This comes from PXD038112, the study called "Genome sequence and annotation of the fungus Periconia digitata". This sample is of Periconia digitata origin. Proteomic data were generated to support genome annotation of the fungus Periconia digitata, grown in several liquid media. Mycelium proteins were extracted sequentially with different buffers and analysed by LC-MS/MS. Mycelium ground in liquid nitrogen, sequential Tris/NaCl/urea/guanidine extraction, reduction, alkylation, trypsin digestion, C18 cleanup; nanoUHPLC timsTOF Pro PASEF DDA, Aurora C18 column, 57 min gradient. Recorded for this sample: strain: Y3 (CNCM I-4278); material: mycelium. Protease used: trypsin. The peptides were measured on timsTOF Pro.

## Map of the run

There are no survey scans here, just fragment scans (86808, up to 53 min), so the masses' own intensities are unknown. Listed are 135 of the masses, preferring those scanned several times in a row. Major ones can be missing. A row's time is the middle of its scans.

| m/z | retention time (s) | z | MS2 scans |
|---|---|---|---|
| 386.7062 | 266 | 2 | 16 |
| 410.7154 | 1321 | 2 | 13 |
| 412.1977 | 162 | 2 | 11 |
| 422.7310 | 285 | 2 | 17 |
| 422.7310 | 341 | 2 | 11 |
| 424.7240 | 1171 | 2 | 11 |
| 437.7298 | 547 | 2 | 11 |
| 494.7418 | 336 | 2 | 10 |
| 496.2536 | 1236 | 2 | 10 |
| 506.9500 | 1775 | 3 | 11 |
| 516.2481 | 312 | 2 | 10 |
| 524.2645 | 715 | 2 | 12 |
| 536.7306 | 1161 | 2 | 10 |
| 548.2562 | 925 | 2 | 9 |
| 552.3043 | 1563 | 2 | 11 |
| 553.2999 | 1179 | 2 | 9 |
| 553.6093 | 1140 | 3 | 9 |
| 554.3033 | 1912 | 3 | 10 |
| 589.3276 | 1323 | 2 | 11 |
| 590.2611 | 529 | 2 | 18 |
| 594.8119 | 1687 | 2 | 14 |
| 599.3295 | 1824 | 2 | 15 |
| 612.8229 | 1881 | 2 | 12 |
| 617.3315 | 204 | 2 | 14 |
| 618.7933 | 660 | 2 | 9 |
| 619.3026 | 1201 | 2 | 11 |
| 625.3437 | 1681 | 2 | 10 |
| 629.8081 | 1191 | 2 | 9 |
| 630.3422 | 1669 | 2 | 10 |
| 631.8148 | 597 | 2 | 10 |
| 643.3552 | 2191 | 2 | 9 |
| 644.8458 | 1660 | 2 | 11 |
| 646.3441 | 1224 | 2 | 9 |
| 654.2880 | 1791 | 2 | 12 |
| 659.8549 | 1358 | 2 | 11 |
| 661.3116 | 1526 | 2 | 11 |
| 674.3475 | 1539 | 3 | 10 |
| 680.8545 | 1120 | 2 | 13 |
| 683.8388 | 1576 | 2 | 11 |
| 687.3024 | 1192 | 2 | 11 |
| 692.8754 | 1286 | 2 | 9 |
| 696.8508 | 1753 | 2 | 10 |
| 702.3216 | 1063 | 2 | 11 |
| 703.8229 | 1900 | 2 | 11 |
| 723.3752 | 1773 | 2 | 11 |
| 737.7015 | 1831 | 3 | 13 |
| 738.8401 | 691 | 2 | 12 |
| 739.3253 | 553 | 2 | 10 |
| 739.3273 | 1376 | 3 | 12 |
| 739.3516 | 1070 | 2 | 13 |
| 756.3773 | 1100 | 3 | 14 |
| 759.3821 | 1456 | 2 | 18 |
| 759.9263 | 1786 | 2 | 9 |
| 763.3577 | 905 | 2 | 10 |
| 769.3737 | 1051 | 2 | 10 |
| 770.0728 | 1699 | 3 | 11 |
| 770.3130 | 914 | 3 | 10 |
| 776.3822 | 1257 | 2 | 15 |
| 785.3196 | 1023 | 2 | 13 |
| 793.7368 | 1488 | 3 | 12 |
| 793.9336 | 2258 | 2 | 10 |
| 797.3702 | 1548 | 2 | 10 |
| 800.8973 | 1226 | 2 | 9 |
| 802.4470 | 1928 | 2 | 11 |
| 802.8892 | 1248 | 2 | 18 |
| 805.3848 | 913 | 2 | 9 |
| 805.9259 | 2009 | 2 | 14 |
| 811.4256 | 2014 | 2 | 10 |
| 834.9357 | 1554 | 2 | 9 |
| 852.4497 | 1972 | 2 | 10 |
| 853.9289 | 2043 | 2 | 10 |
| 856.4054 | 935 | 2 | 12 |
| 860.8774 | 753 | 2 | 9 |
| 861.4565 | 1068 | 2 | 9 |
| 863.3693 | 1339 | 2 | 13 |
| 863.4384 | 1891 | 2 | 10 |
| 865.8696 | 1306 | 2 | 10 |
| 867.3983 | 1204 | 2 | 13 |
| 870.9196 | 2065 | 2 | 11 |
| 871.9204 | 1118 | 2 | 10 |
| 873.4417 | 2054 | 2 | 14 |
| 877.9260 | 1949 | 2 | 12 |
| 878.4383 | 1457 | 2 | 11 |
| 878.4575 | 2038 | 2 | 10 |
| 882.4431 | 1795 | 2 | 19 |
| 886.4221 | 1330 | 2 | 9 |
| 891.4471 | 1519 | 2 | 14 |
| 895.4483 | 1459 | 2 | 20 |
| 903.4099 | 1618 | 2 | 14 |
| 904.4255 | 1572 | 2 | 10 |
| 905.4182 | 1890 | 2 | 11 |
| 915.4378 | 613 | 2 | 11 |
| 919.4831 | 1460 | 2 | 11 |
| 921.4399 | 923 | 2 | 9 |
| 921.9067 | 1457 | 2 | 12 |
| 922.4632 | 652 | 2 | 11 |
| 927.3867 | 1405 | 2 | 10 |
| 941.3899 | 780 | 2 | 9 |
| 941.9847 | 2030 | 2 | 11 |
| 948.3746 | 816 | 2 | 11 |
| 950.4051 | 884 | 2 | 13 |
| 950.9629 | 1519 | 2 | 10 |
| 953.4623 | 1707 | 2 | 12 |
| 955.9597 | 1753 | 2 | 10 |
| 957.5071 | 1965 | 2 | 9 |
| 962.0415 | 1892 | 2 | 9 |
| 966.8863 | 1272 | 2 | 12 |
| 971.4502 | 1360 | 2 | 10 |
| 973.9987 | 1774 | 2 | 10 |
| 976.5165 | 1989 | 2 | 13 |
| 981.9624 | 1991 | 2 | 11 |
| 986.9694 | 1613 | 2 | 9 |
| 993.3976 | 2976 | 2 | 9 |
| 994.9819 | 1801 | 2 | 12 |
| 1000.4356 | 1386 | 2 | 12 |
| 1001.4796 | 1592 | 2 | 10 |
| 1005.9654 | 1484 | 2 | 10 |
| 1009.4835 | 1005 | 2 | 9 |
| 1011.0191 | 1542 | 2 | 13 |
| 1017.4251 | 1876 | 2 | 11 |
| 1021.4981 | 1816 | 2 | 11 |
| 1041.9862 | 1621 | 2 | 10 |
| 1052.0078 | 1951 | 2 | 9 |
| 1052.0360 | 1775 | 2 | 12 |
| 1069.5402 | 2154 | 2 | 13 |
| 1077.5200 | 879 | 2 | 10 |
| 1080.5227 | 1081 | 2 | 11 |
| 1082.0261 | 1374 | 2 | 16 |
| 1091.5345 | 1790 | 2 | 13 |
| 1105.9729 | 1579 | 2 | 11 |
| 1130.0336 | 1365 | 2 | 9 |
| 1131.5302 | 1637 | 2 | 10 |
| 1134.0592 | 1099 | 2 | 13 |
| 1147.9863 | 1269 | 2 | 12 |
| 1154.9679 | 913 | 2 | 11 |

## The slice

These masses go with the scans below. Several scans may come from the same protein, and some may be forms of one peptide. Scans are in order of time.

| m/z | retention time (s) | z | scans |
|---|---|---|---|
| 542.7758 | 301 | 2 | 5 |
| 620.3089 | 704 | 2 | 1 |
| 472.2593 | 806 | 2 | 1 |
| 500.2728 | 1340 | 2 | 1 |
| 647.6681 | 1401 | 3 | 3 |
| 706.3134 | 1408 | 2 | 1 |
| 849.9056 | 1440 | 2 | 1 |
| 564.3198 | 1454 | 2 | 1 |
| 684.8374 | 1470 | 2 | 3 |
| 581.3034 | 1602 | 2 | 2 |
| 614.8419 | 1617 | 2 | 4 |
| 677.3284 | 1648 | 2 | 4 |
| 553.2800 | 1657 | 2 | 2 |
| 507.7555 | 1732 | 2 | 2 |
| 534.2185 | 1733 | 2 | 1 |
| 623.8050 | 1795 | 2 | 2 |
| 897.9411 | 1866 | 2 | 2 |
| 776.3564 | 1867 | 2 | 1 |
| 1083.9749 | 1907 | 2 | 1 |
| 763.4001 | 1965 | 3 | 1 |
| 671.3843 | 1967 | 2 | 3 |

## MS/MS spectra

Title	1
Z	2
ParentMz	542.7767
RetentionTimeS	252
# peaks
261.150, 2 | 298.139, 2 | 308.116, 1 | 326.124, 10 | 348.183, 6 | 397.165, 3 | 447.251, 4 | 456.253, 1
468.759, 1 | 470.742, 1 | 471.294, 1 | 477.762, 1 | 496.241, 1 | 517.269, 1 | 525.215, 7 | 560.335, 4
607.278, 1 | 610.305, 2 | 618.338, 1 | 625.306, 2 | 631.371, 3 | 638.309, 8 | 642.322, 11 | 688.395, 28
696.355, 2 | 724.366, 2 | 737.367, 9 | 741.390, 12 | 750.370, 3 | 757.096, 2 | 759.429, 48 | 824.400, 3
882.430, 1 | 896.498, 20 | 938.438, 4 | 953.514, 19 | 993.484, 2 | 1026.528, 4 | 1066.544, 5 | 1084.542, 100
Peak annotations: 261.150 -> y3 +GGK, 348.183 -> y4 +S, 447.251 -> y5 +V, 560.335 -> y6 +I, 631.371 -> y7 +A, 688.395 -> y8 +G, 759.429 -> y9 +A, 896.498 -> y10 +H, 953.514 -> y11 +G, 326.124 -> b3 +MGH, 397.165 -> b4 +A, 525.215 -> b6 +GA, 638.309 -> b7 +I, 737.367 -> b8 +V, 824.400 -> b9 +S, 938.438 -> b11 +GG, 308.116 -> b3-H2O, 610.305 -> a7, 1084.542 -> prec
Assignment: MGHAGAIVSGGK (confidence 99%)
From: Succinate--CoA ligase [ADP-forming] subunit alpha, mitochondrial (PDIGIT_LOCUS7086, A0A9W4UGU1)

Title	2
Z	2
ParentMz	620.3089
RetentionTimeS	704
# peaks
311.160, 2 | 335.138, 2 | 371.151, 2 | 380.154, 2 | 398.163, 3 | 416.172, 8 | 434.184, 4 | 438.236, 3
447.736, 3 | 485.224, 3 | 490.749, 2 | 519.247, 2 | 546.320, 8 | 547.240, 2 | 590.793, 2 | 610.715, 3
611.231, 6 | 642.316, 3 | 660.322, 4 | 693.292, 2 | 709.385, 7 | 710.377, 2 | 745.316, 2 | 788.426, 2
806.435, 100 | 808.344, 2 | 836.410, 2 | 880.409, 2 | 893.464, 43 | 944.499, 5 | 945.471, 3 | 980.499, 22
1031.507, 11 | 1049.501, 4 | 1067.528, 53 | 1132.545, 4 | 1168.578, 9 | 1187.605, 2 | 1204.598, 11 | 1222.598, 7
Peak annotations: 546.320 -> y5, 709.385 -> y6 +Y, 806.435 -> y7 +P, 893.464 -> y8 +S, 980.499 -> y9 +S, 490.749 -> y9++, 1067.528 -> y10 +S, 1168.578 -> y11 +T, 434.184 -> b5, 788.426 -> y7-H2O, 438.236 -> y8-H2O++, 416.172 -> b5-H2O
Assignment: ATSSSPYANTIK (confidence 99%)
From: Succinate--CoA ligase [ADP-forming] subunit alpha, mitochondrial (PDIGIT_LOCUS7086, A0A9W4UGU1)

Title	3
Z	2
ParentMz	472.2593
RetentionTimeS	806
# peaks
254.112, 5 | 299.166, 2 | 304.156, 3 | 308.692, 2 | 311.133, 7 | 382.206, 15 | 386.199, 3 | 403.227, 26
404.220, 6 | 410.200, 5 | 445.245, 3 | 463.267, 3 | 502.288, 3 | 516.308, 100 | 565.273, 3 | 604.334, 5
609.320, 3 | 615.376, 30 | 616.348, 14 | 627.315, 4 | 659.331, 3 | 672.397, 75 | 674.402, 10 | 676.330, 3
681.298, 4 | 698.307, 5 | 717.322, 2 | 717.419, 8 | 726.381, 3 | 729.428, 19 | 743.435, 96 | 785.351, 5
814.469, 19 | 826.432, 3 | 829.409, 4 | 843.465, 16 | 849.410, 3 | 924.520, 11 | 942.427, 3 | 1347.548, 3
Peak annotations: 304.156 -> y2 +ER, 403.227 -> y3 +V, 516.308 -> y4 +I, 615.376 -> y5 +V, 672.397 -> y6 +G, 743.435 -> y7 +A, 814.469 -> y8 +A, 386.199 -> y3-NH3, 254.112 -> b3-H2O, 311.133 -> b4-H2O, 410.200 -> b5-H2O, 299.166 -> int. AAGV
Assignment: EAAGVIVER (confidence 99%)
From: Succinate--CoA ligase [ADP-forming] subunit alpha, mitochondrial (PDIGIT_LOCUS7086, A0A9W4UGU1)

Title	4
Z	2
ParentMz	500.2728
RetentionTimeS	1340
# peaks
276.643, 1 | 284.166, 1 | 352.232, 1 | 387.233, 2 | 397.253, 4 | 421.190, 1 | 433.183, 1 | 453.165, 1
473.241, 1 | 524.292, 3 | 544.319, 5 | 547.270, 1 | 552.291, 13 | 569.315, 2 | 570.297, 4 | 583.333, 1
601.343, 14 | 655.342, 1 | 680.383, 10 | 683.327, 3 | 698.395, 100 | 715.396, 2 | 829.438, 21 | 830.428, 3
Peak annotations: 397.253 -> y3 +IHK, 544.319 -> y4 +F, 601.343 -> y5 +G, 698.395 -> y6 +P, 829.438 -> y7 +M, 552.291 -> int. PGFIH
Assignment: GIMPGFIHK (confidence 99%)
From: Succinate--CoA ligase [ADP-forming] subunit alpha, mitochondrial (PDIGIT_LOCUS7086, A0A9W4UGU1)

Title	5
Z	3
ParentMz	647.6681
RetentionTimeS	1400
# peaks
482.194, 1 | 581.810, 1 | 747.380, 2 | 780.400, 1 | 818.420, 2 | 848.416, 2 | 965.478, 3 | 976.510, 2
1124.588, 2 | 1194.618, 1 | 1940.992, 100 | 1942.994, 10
Peak annotations: 747.380 -> y7, 818.420 -> y8 +A, 965.478 -> y9 +F, 482.194 -> b5, 780.400 -> b8 +LGK, 976.510 -> b10 +PV, 1194.618 -> b12 +FA, 848.416 -> b17++, 1940.992 -> prec
Assignment: AGSEHLGKPVFASVEDAVK (confidence 90%)
From: Succinate--CoA ligase [ADP-forming] subunit alpha, mitochondrial (PDIGIT_LOCUS7086, A0A9W4UGU1)

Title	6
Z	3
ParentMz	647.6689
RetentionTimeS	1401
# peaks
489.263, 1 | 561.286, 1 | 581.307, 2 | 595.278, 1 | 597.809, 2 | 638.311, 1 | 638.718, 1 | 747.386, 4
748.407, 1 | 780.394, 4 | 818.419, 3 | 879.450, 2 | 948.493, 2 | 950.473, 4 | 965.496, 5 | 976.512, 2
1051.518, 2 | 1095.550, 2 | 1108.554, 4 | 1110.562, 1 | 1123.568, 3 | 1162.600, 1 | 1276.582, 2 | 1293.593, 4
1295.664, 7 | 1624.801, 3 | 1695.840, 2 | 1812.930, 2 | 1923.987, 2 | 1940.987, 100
The same precursor as scan 5 and at about the same time. Recurring here: that scan's b8, b10, y7, y8 and y9.
Peak annotations: 561.286 -> y5, 747.386 -> y7 +SV, 818.419 -> y8 +A, 965.496 -> y9 +F, 581.307 -> y11++ +PV, 1812.930 -> y17, 595.278 -> b6, 780.394 -> b8 +GK, 976.512 -> b10 +PV, 1123.568 -> b11 +F, 597.809 -> b12++ +A, 1624.801 -> b16, 1695.840 -> b17 +A, 1940.987 -> prec
Assignment: AGSEHLGKPVFASVEDAVK (confidence 99%)
From: Succinate--CoA ligase [ADP-forming] subunit alpha, mitochondrial (PDIGIT_LOCUS7086, A0A9W4UGU1)

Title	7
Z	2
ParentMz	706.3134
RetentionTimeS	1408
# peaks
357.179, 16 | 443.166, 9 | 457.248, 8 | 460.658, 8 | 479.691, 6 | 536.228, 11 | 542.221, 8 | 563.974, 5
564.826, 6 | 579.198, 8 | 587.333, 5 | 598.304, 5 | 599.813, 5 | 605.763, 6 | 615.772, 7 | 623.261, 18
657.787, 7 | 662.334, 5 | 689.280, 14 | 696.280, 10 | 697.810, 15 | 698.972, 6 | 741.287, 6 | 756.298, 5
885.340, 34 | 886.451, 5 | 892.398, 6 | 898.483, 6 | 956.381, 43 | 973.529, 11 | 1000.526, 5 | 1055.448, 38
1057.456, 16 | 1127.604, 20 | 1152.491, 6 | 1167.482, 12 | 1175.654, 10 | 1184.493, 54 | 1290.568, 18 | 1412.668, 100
Peak annotations: 536.228 -> y4, 623.261 -> y5 +S, 885.340 -> y7 +MM, 956.381 -> y8 +A, 1055.448 -> y9 +V, 1184.493 -> y10 +E, 357.179 -> b3 +VQE, 1167.482 -> y10-NH3, 697.810 -> prec-NH3++
Assignment: VQEVAMMSMEEK (confidence 99%)
From: PCI domain-containing protein (PDIGIT_LOCUS12490, A0A9W4XPA3)

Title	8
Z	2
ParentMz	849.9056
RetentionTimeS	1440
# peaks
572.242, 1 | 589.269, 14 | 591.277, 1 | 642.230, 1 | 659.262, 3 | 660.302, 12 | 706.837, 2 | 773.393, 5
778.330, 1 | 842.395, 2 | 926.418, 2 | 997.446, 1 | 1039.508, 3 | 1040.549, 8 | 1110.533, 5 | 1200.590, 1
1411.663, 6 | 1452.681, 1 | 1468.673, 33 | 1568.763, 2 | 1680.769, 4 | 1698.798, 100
Peak annotations: 589.269 -> y5, 660.302 -> y6 +A, 773.393 -> y7 +I, 1040.549 -> y10 +PGI, 1200.590 -> y11 +C[Carbamidomethyl], 1411.663 -> y13 +PN, 1468.673 -> y14 +G, 659.262 -> b6, 926.418 -> b9 +PGI, 1039.508 -> b10 +I, 1110.533 -> b11 +A, 572.242 -> y5-NH3, 642.230 -> b6-NH3, 1698.798 -> prec
Assignment: MVGPNC[Carbamidomethyl]PGIIAPGQC[Carbamidomethyl]K (confidence 90%)
From: Succinate--CoA ligase [ADP-forming] subunit alpha, mitochondrial (PDIGIT_LOCUS7086, A0A9W4UGU1)

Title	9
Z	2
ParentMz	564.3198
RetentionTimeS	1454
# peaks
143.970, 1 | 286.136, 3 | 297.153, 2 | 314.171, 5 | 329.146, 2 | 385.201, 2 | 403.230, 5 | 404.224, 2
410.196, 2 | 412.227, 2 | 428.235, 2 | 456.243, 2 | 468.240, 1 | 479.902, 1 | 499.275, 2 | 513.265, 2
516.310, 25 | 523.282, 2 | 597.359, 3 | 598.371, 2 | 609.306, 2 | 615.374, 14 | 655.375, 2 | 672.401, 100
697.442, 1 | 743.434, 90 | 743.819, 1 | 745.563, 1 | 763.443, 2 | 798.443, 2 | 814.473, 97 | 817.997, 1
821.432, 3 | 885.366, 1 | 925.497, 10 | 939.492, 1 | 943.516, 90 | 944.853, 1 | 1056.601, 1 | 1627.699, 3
Against scan 3, the neutral mass is about 184.12 Da heavier. The peaks in common include that scan's y3, y4, y5, y6, y7 and y8.
Peak annotations: 403.230 -> y3 +VER, 516.310 -> y4 +I, 615.374 -> y5 +V, 672.401 -> y6 +G, 743.434 -> y7 +A, 814.473 -> y8 +A, 943.516 -> y9 +E, 1056.601 -> y10 +L, 314.171 -> b3 +ALE, 385.201 -> b4 +A, 456.243 -> b5 +A, 513.265 -> b6 +G, 655.375 -> y6-NH3, 925.497 -> y9-H2O, 329.146 -> int. EAAG
Assignment: ALEAAGVIVER (confidence 99%)
From: Succinate--CoA ligase [ADP-forming] subunit alpha, mitochondrial (PDIGIT_LOCUS7086, A0A9W4UGU1)

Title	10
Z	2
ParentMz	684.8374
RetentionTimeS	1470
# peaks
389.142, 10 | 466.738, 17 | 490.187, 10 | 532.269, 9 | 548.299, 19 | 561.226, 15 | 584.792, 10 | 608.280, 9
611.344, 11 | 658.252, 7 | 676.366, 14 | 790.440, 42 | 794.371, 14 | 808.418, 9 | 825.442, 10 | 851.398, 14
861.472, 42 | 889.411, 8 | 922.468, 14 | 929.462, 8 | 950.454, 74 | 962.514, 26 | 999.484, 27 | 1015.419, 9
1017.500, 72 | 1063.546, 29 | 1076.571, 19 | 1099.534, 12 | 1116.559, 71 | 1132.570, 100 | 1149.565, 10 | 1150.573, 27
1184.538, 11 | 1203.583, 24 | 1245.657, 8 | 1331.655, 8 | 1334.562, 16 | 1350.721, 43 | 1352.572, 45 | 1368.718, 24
Peak annotations: 548.299 -> y5, 790.440 -> y7 +NK, 861.472 -> y8 +A, 962.514 -> y9 +T, 1076.571 -> y10 +N, 1017.500 -> b9, 1116.559 -> b10 +V, 1203.583 -> b11 +S, 389.142 -> b3-H2O, 490.187 -> b4-H2O, 561.226 -> b5-H2O, 999.484 -> b9-H2O, 1099.534 -> b10-NH3
Assignment: EYNTANKPVVSF (confidence 99%)
From: Succinate--CoA ligase [ADP-forming] subunit alpha, mitochondrial (PDIGIT_LOCUS7086, A0A9W4UGU1)

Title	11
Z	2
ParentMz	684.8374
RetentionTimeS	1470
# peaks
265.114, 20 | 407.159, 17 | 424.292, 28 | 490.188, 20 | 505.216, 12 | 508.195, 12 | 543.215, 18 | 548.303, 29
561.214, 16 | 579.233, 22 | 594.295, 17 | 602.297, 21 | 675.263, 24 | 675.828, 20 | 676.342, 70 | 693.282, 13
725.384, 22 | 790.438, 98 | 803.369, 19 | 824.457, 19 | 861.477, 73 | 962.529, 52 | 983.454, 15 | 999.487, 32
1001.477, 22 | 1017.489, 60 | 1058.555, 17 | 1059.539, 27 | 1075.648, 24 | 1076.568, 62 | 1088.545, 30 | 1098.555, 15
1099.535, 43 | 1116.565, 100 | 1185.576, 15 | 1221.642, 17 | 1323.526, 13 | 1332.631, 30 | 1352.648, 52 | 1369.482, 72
The same precursor as scan 10 and at about the same time. The peaks in common include that scan's b9, b10, y5, y7, y8, y9 and y10.
Peak annotations: 548.303 -> y5, 790.438 -> y7 +NK, 861.477 -> y8 +A, 962.529 -> y9 +T, 1076.568 -> y10 +N, 407.159 -> b3 +EYN, 508.195 -> b4 +T, 579.233 -> b5 +A, 693.282 -> b6 +N, 1017.489 -> b9 +KPV, 1116.565 -> b10 +V, 602.297 -> b11++ +S, 1058.555 -> y10-H2O, 1059.539 -> y10-NH3, 1221.642 -> y11-H2O, 490.188 -> b4-H2O, 675.263 -> b6-H2O, 803.369 -> b7-H2O, 999.487 -> b9-H2O, 1098.555 -> b10-H2O, 1099.535 -> b10-NH3, 1185.576 -> b11-H2O, 265.114 -> a2, 675.828 -> prec-H2O++, 676.342 -> prec-NH3++, 424.292 -> int. KPVV
Assignment: EYNTANKPVVSF (confidence 99%)
From: Succinate--CoA ligase [ADP-forming] subunit alpha, mitochondrial (PDIGIT_LOCUS7086, A0A9W4UGU1)

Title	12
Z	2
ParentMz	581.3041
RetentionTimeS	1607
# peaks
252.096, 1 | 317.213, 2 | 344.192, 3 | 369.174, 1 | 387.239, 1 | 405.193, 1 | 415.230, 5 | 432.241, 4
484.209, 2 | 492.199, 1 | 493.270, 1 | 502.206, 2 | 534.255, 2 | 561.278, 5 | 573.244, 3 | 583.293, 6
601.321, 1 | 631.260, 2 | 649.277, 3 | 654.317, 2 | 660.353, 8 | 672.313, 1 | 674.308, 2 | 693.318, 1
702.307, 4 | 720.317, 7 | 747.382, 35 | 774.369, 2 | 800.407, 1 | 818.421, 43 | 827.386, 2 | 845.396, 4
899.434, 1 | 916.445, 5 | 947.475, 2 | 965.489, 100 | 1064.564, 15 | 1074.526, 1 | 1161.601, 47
Against scan 5, this peptide measures about 779.39 Da lighter. Recurring here: that scan's y7, y8 and y9. Shifted by that mass: that scan's b12 to 415.230 (b4 here).
Peak annotations: 317.213 -> y3 +AVK, 432.241 -> y4 +D, 561.278 -> y5 +E, 660.353 -> y6 +V, 747.382 -> y7 +S, 818.421 -> y8 +A, 965.489 -> y9 +F, 1064.564 -> y10 +V, 344.192 -> b3 +PVF, 415.230 -> b4 +A, 601.321 -> b6 +SV, 845.396 -> b8 +ED, 916.445 -> b9 +A, 800.407 -> y8-H2O, 947.475 -> y9-H2O, 827.386 -> b8-H2O, 1161.601 -> prec
Assignment: PVFASVEDAVK (confidence 99%)
From: Succinate--CoA ligase [ADP-forming] subunit alpha, mitochondrial (PDIGIT_LOCUS7086, A0A9W4UGU1)

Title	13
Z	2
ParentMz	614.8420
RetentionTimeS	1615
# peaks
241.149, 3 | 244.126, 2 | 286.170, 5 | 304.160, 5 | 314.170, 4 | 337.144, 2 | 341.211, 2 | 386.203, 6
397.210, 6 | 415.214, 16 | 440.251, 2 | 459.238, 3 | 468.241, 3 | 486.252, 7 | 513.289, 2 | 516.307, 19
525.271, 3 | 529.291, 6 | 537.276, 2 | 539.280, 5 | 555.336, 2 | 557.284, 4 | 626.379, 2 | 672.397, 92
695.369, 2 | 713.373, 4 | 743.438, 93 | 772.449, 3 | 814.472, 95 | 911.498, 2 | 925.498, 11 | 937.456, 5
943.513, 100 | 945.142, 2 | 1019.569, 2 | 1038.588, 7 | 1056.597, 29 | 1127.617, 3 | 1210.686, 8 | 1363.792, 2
Relative to scan 9, the neutral mass is about 101.04 Da heavier. Shared peaks include that scan's y4, y6, y7, y8, y9 and y10. Moved by the same mass: that scan's b3 to 415.214 (b4 here), b4 to 486.252 (b5 here), b5 to 557.284 (b6 here).
Peak annotations: 304.160 -> y2 +ER, 516.307 -> y4 +IV, 672.397 -> y6 +GV, 743.438 -> y7 +A, 814.472 -> y8 +A, 943.513 -> y9 +E, 1056.597 -> y10 +L, 1127.617 -> y11 +A, 286.170 -> b3 +TAL, 415.214 -> b4 +E, 486.252 -> b5 +A, 557.284 -> b6 +A, 713.373 -> b8 +GV, 386.203 -> y3-NH3, 925.498 -> y9-H2O, 1038.588 -> y10-H2O, 397.210 -> b4-H2O, 468.241 -> b5-H2O, 539.280 -> b6-H2O, 695.369 -> b8-H2O, 529.291 -> a6, 314.170 -> int. ALE
Assignment: TALEAAGVIVER (confidence 99%)
From: Succinate--CoA ligase [ADP-forming] subunit alpha, mitochondrial (PDIGIT_LOCUS7086, A0A9W4UGU1)

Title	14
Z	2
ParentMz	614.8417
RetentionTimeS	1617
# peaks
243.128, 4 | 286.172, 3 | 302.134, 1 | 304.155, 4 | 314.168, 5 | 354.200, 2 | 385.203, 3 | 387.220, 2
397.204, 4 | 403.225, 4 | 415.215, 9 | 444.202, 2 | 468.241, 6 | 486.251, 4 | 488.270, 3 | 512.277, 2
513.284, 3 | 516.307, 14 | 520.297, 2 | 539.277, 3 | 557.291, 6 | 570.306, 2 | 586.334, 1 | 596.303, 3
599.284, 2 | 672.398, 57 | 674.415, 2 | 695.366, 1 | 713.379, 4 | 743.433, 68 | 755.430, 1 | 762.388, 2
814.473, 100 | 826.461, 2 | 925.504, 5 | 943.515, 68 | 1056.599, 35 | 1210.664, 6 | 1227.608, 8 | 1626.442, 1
The same precursor as scan 13 and at about the same time. Recurring here: scan 13's b8, y2, y4, y6, y7, y8, y9 and y10.
Peak annotations: 304.155 -> y2 +ER, 403.225 -> y3 +V, 516.307 -> y4 +I, 672.398 -> y6 +GV, 743.433 -> y7 +A, 814.473 -> y8 +A, 943.515 -> y9 +E, 1056.599 -> y10 +L, 286.172 -> b3 +TAL, 415.215 -> b4 +E, 486.251 -> b5 +A, 557.291 -> b6 +A, 713.379 -> b8 +GV, 826.461 -> b9 +I, 925.504 -> y9-H2O, 520.297 -> y10-NH3++, 397.204 -> b4-H2O, 468.241 -> b5-H2O, 539.277 -> b6-H2O, 596.303 -> b7-H2O, 695.366 -> b8-H2O, 387.220 -> a4, 314.168 -> int. ALE, 385.203 -> int. ALEA
Assignment: TALEAAGVIVER (confidence 99%)
From: Succinate--CoA ligase [ADP-forming] subunit alpha, mitochondrial (PDIGIT_LOCUS7086, A0A9W4UGU1)

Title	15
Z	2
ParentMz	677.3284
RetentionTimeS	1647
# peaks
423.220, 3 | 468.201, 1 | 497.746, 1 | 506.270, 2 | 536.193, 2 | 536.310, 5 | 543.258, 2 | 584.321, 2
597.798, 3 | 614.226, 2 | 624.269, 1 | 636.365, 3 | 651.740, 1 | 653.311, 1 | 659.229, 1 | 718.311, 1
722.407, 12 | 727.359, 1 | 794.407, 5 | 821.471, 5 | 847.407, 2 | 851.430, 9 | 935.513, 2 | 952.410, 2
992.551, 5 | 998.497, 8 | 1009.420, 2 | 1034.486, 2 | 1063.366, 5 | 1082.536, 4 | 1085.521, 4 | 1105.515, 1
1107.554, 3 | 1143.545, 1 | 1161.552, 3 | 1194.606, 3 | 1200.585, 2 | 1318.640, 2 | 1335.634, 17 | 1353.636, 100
Peak annotations: 794.407 -> y8, 851.430 -> y9 +G, 998.497 -> y10 +F, 1085.521 -> y11 +S, 718.311 -> b9, 952.410 -> b11 +FS, 1009.420 -> b12 +G, 1353.636 -> prec
Assignment: GPGGSFGGTFSGLGR (confidence 90%)
From: PCI domain-containing protein (PDIGIT_LOCUS12490, A0A9W4XPA3)

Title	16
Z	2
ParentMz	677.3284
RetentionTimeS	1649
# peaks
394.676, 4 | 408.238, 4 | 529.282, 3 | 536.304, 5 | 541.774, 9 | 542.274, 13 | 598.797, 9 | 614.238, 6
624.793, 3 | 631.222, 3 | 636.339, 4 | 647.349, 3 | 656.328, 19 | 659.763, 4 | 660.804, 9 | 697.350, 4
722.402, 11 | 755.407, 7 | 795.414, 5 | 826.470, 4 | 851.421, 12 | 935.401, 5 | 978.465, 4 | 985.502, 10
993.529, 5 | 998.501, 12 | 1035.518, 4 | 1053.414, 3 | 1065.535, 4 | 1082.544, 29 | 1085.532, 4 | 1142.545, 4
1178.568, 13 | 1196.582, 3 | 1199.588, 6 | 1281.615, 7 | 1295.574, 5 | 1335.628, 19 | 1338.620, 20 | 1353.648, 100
The same precursor as scan 15 and at about the same time. Shared peaks include scan 15's y9, y10 and y11.
Peak annotations: 636.339 -> y6, 851.421 -> y9 +GGT, 998.501 -> y10 +F, 1085.532 -> y11 +S, 1142.545 -> y12 +G, 1199.588 -> y13 +G, 1353.648 -> prec
Assignment: GPGGSFGGTFSGLGR (confidence 90%)
From: PCI domain-containing protein (PDIGIT_LOCUS12490, A0A9W4XPA3)

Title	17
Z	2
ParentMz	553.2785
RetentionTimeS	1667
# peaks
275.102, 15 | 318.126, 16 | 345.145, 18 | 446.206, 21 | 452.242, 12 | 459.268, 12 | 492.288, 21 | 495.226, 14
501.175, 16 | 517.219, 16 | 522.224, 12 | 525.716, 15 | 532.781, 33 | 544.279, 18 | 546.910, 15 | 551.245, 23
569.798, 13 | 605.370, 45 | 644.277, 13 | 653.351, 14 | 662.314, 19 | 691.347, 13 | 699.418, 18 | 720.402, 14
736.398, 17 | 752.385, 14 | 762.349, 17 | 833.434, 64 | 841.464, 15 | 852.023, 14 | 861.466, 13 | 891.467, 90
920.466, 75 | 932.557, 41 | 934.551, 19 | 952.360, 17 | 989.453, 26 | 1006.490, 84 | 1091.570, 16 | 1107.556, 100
Peak annotations: 492.288 -> y4, 605.370 -> y5 +I, 720.402 -> y6 +D, 891.467 -> y8 +GN, 1006.490 -> y9 +D, 989.453 -> y9-NH3, 495.226 -> y9-NH3++, 544.279 -> prec-H2O++
Assignment: VDGNDIFAVR (confidence 99%)
From: 2-oxoisovalerate dehydrogenase subunit alpha (PDIGIT_LOCUS3412, A0A9W4U9Y2)

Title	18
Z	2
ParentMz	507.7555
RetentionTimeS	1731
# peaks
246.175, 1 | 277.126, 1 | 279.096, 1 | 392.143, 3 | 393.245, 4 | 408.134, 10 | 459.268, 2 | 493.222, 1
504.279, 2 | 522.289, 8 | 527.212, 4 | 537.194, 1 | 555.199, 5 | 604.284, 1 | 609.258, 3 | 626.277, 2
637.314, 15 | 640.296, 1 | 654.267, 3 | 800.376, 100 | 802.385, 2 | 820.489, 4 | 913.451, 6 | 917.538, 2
Peak annotations: 246.175 -> y2 +VK, 393.245 -> y3 +F, 522.289 -> y4 +E, 637.314 -> y5 +D, 800.376 -> y6 +Y, 913.451 -> y7 +L, 493.222 -> b4, 504.279 -> y4-H2O, 279.096 -> int. YD, 392.143 -> int. DEF, 408.134 -> int. YDE, 555.199 -> int. YDEF
Assignment: TLYDEFVK (confidence 99%)
From: Succinate--CoA ligase [ADP-forming] subunit alpha, mitochondrial (PDIGIT_LOCUS7086, A0A9W4UGU1)

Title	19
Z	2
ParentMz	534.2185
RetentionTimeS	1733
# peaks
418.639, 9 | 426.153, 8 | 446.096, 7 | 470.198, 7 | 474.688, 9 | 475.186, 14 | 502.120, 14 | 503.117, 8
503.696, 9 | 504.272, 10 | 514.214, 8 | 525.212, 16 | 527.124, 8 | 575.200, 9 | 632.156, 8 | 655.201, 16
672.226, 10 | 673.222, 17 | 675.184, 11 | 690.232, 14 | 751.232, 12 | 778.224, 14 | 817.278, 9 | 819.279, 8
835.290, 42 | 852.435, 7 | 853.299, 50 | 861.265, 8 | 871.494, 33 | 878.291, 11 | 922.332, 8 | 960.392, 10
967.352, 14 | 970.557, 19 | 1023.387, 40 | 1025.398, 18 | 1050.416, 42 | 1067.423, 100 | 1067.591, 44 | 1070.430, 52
Peak annotations: 575.200 -> y4, 690.232 -> y5 +D, 853.299 -> y6 +Y, 675.184 -> b5, 672.226 -> y5-H2O, 835.290 -> y6-H2O, 418.639 -> y6-NH3++, 474.688 -> y7-H2O++, 475.186 -> y7-NH3++, 525.212 -> prec-H2O++, 1067.423 -> prec
Assignment: TLYDEFVK + an iron(III) ion in place of three protons (+52.911 Da) (site open) (confidence 90%)
From: Succinate--CoA ligase [ADP-forming] subunit alpha, mitochondrial (PDIGIT_LOCUS7086, A0A9W4UGU1)

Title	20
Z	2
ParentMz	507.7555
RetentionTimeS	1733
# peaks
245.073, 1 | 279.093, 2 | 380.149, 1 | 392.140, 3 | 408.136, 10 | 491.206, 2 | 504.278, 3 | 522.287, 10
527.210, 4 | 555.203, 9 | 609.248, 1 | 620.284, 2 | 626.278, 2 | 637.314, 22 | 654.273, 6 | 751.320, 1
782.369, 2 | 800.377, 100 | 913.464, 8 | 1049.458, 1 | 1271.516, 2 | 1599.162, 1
Same precursor as scan 18 and at about the same time. Shared peaks include scan 18's y4, y5, y6 and y7.
Peak annotations: 522.287 -> y4, 637.314 -> y5 +D, 800.377 -> y6 +Y, 913.464 -> y7 +L, 504.278 -> y4-H2O, 620.284 -> y5-NH3, 782.369 -> y6-H2O, 751.320 -> b6-H2O
Assignment: TLYDEFVK (confidence 99%)
From: Succinate--CoA ligase [ADP-forming] subunit alpha, mitochondrial (PDIGIT_LOCUS7086, A0A9W4UGU1)

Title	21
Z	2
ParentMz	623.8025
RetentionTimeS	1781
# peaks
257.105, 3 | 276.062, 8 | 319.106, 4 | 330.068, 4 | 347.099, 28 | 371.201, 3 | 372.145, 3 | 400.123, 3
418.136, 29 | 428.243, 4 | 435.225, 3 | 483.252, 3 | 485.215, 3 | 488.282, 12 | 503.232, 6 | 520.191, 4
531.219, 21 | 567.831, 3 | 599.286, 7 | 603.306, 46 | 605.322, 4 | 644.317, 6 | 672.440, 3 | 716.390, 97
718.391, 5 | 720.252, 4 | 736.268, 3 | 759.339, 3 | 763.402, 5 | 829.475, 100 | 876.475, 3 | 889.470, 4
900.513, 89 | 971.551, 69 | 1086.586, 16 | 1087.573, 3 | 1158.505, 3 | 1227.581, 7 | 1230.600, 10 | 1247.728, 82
Peak annotations: 488.282 -> y4, 603.306 -> y5 +D, 716.390 -> y6 +L, 829.475 -> y7 +L, 900.513 -> y8 +A, 971.551 -> y9 +A, 1086.586 -> y10 +D, 276.062 -> b2 +C[Carbamidomethyl]D, 347.099 -> b3 +A, 418.136 -> b4 +A, 531.219 -> b5 +L, 644.317 -> b6 +L, 759.339 -> b7 +D, 400.123 -> b4-H2O, 319.106 -> a3
Assignment: C[Carbamidomethyl]DAALLDLEAR (confidence 99%)
From: PCI domain-containing protein (PDIGIT_LOCUS12490, A0A9W4XPA3)

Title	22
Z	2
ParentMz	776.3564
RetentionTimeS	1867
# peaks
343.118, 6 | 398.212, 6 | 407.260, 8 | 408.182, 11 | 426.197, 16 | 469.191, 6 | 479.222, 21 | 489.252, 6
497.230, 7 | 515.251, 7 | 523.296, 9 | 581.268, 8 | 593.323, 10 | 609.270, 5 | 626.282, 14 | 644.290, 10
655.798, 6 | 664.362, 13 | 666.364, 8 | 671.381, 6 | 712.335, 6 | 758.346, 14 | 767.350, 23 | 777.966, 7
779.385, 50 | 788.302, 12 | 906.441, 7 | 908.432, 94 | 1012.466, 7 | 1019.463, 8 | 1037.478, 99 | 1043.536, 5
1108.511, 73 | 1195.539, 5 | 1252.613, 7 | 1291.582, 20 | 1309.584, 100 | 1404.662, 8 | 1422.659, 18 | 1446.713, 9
Peak annotations: 407.260 -> y3 +FLK, 593.323 -> y5 +AD, 664.362 -> y6 +A, 779.385 -> y7 +D, 908.432 -> y8 +E, 1037.478 -> y9 +E, 1108.511 -> y10 +A, 1195.539 -> y11 +S, 1309.584 -> y13 +GG, 1422.659 -> y14 +I, 515.251 -> b6, 644.290 -> b7 +E, 1019.463 -> y9-H2O, 1291.582 -> y13-H2O, 1404.662 -> y14-H2O, 426.197 -> b5-H2O, 497.230 -> b6-H2O, 626.282 -> b7-H2O, 767.350 -> prec-H2O++
Assignment: EIGGSAEEDAADFLK (confidence 99%)
From: Succinate--CoA ligase [ADP-forming] subunit alpha, mitochondrial (PDIGIT_LOCUS7086, A0A9W4UGU1)

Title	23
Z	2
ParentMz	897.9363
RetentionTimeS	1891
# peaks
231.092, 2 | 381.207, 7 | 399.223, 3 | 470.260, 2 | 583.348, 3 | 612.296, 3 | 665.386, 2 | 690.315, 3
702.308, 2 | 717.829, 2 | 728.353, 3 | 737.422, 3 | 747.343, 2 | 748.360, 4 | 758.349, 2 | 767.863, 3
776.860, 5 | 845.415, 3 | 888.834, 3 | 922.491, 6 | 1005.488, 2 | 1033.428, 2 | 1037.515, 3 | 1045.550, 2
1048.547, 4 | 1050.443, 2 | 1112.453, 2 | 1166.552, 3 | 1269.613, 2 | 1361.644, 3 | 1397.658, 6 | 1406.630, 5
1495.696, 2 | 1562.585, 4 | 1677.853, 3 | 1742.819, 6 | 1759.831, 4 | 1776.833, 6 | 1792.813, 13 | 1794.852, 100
Peak annotations: 665.386 -> y5, 922.491 -> y8 +GEA, 1037.515 -> y9 +D, 1166.552 -> y10 +E, 1495.696 -> y13 +VET, 748.360 -> y13++, 776.860 -> y14++ +G, 399.223 -> b4, 758.349 -> b7 +ETE, 690.315 -> y12-NH3++, 767.863 -> y14-H2O++, 381.207 -> b4-H2O, 1794.852 -> prec
Assignment: EIGVETEDGEALELYK (confidence 90%)
From: 2-oxoisovalerate dehydrogenase subunit alpha (PDIGIT_LOCUS3412, A0A9W4U9Y2)

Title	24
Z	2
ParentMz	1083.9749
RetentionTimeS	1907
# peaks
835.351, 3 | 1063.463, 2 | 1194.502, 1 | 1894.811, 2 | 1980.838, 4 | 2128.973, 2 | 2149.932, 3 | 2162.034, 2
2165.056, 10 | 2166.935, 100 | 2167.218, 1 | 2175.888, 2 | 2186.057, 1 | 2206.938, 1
Peak annotations: 835.351 -> y8, 1063.463 -> y10 +DI, 1194.502 -> y11 +M, 1980.838 -> y19, 2166.935 -> prec
Assignment: SVSGLGDEDIMDIDQESGSGR (confidence 60%)
From: PCI domain-containing protein (PDIGIT_LOCUS12490, A0A9W4XPA3), if the peptide is right

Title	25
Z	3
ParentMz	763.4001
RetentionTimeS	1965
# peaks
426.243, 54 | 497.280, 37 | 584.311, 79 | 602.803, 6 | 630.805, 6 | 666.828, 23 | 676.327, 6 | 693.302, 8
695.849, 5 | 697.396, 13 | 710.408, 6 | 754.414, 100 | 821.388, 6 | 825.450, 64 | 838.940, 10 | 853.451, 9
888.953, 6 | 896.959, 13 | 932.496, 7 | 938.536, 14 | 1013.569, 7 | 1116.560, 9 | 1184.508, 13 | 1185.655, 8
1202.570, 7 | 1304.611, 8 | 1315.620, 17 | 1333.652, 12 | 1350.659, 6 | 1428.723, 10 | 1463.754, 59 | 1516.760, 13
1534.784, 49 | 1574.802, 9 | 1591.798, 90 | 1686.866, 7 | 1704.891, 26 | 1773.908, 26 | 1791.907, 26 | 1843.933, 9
Peak annotations: 426.243 -> y4, 497.280 -> y5 +A, 584.311 -> y6 +S, 697.396 -> y7 +I, 754.414 -> y8 +G, 825.450 -> y9 +A, 938.536 -> y10 +I, 1116.560 -> b10, 1350.659 -> b12 +SF, 1463.754 -> b13 +I, 1534.784 -> b14 +A, 1591.798 -> b15 +G, 1704.891 -> b16 +I, 1791.907 -> b17 +S, 666.828 -> b12-H2O++, 1516.760 -> b14-H2O, 1686.866 -> b16-H2O, 1773.908 -> b17-H2O
Assignment: EYNTANKPVVSFIAGISAPPGR (confidence 90%)
From: Succinate--CoA ligase [ADP-forming] subunit alpha, mitochondrial (PDIGIT_LOCUS7086, A0A9W4UGU1)

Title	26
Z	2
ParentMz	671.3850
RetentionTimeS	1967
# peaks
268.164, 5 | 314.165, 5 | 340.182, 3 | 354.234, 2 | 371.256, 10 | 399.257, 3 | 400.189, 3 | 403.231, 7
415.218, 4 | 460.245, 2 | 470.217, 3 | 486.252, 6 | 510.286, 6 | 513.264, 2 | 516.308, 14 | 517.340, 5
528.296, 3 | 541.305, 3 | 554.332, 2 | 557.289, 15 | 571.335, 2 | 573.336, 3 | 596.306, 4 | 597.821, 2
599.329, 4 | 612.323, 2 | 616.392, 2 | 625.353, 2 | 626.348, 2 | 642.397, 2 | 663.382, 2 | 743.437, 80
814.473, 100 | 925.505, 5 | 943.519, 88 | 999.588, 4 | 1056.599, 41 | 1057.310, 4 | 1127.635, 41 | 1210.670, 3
Relative to scan 13, this peptide measures about 113.09 Da heavier. Shared peaks include scan 13's y4, y7, y8, y9, y10 and y11. Moved by the same mass: that scan's b3 to 399.257 (b4 here), b4 to 528.296 (b5 here), b5 to 599.329 (b6 here).
Peak annotations: 403.231 -> y3 +VER, 516.308 -> y4 +I, 743.437 -> y7 +AGV, 814.473 -> y8 +A, 943.519 -> y9 +E, 1056.599 -> y10 +L, 1127.635 -> y11 +A, 399.257 -> b4, 528.296 -> b5 +E, 599.329 -> b6 +A, 925.505 -> y9-H2O, 1210.670 -> y12-H2O, 268.164 -> b3-H2O, 510.286 -> b5-H2O, 415.218 -> int. TALE
Assignment: ITALEAAGVIVER (confidence 99%)
From: Succinate--CoA ligase [ADP-forming] subunit alpha, mitochondrial (PDIGIT_LOCUS7086, A0A9W4UGU1)

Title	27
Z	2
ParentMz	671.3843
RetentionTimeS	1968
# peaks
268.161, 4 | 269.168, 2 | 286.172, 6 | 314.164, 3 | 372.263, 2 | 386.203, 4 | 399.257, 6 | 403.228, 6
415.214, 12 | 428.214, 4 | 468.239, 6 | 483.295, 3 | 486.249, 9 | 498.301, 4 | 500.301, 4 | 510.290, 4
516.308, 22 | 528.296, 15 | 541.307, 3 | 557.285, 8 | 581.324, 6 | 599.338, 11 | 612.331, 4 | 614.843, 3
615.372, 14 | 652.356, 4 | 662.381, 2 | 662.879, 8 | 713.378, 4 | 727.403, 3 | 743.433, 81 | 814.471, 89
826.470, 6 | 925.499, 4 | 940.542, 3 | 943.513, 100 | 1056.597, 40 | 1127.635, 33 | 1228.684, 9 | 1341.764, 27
Same precursor as scan 26 and at about the same time. Recurring here: scan 26's b6, y3, y4, y7, y8, y9, y10 and y11.
Peak annotations: 403.228 -> y3 +VER, 516.308 -> y4 +I, 615.372 -> y5 +V, 743.433 -> y7 +AG, 814.471 -> y8 +A, 943.513 -> y9 +E, 1056.597 -> y10 +L, 1127.635 -> y11 +A, 1228.684 -> y12 +T, 614.843 -> y12++, 286.172 -> b3 +ITA, 399.257 -> b4 +L, 528.296 -> b5 +E, 599.338 -> b6 +A, 727.403 -> b8 +AG, 826.470 -> b9 +V, 386.203 -> y3-NH3, 498.301 -> y4-H2O, 925.499 -> y9-H2O, 268.161 -> b3-H2O, 510.290 -> b5-H2O, 581.324 -> b6-H2O, 652.356 -> b7-H2O, 500.301 -> a5, 662.381 -> prec-H2O++, 662.879 -> prec-NH3++, 1341.764 -> prec, 415.214 -> int. TALE
Assignment: ITALEAAGVIVER (confidence 99%)
From: Succinate--CoA ligase [ADP-forming] subunit alpha, mitochondrial (PDIGIT_LOCUS7086, A0A9W4UGU1)

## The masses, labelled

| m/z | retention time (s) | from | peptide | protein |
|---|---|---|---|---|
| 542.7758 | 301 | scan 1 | MGHAGAIVSGGK | Succinate--CoA ligase [ADP-forming] subunit alpha, mitochondrial (A0A9W4UGU1) |
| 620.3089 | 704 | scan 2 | ATSSSPYANTIK | Succinate--CoA ligase [ADP-forming] subunit alpha, mitochondrial (A0A9W4UGU1) |
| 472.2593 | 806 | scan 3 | EAAGVIVER | Succinate--CoA ligase [ADP-forming] subunit alpha, mitochondrial (A0A9W4UGU1) |
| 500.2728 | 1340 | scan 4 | GIMPGFIHK | Succinate--CoA ligase [ADP-forming] subunit alpha, mitochondrial (A0A9W4UGU1) |
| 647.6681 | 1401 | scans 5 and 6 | AGSEHLGKPVFASVEDAVK | Succinate--CoA ligase [ADP-forming] subunit alpha, mitochondrial (A0A9W4UGU1) |
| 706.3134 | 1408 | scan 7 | VQEVAMMSMEEK | PCI domain-containing protein (A0A9W4XPA3) |
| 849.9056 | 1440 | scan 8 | MVGPNC[Carbamidomethyl]PGIIAPGQC[Carbamidomethyl]K | Succinate--CoA ligase [ADP-forming] subunit alpha, mitochondrial (A0A9W4UGU1) |
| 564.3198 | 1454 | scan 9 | ALEAAGVIVER | Succinate--CoA ligase [ADP-forming] subunit alpha, mitochondrial (A0A9W4UGU1) |
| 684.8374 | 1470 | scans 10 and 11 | EYNTANKPVVSF | Succinate--CoA ligase [ADP-forming] subunit alpha, mitochondrial (A0A9W4UGU1) |
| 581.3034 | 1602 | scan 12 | PVFASVEDAVK | Succinate--CoA ligase [ADP-forming] subunit alpha, mitochondrial (A0A9W4UGU1) |
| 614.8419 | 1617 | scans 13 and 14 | TALEAAGVIVER | Succinate--CoA ligase [ADP-forming] subunit alpha, mitochondrial (A0A9W4UGU1) |
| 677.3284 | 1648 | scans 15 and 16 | GPGGSFGGTFSGLGR | PCI domain-containing protein (A0A9W4XPA3) |
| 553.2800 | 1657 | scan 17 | VDGNDIFAVR | 2-oxoisovalerate dehydrogenase subunit alpha (A0A9W4U9Y2) |
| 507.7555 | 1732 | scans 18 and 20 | TLYDEFVK | Succinate--CoA ligase [ADP-forming] subunit alpha, mitochondrial (A0A9W4UGU1) |
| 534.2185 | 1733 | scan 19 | TLYDEFVK with an iron(III) ion in place of three protons (+52.911 Da) (unlocalised) | Succinate--CoA ligase [ADP-forming] subunit alpha, mitochondrial (A0A9W4UGU1) |
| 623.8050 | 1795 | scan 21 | C[Carbamidomethyl]DAALLDLEAR | PCI domain-containing protein (A0A9W4XPA3) |
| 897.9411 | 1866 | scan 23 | EIGVETEDGEALELYK | 2-oxoisovalerate dehydrogenase subunit alpha (A0A9W4U9Y2) |
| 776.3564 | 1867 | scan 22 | EIGGSAEEDAADFLK | Succinate--CoA ligase [ADP-forming] subunit alpha, mitochondrial (A0A9W4UGU1) |
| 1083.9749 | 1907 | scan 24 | SVSGLGDEDIMDIDQESGSGR (uncertain) | PCI domain-containing protein (A0A9W4XPA3), if the peptide is right |
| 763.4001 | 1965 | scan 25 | EYNTANKPVVSFIAGISAPPGR | Succinate--CoA ligase [ADP-forming] subunit alpha, mitochondrial (A0A9W4UGU1) |
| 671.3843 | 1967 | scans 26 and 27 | ITALEAAGVIVER | Succinate--CoA ligase [ADP-forming] subunit alpha, mitochondrial (A0A9W4UGU1) |

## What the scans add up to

- Scans 1, 2, 3, 4, 5, 6, 8, 9, 10, 11, 12, 13, 14, 18, 19, 20, 22, 25, 26 and 27: 14 peptides of Succinate--CoA ligase [ADP-forming] subunit alpha, mitochondrial (PDIGIT_LOCUS7086, A0A9W4UGU1). These scans cover residues 21-32, 75-93, 151-166, 168-176, 241-277, 279-290, 297-309 and 317-324 of its 328 residues.
- Scans 7, 15, 16 and 21: 3 peptides of PCI domain-containing protein (PDIGIT_LOCUS12490, A0A9W4XPA3). These scans cover residues 182-192, 213-224 and 258-272 of its 275 residues. Scan 24 may belong here too.
- Scans 17 and 23: 2 peptides of 2-oxoisovalerate dehydrogenase subunit alpha (PDIGIT_LOCUS3412, A0A9W4U9Y2). These scans cover residues 119-134 and 332-341 of its 493 residues.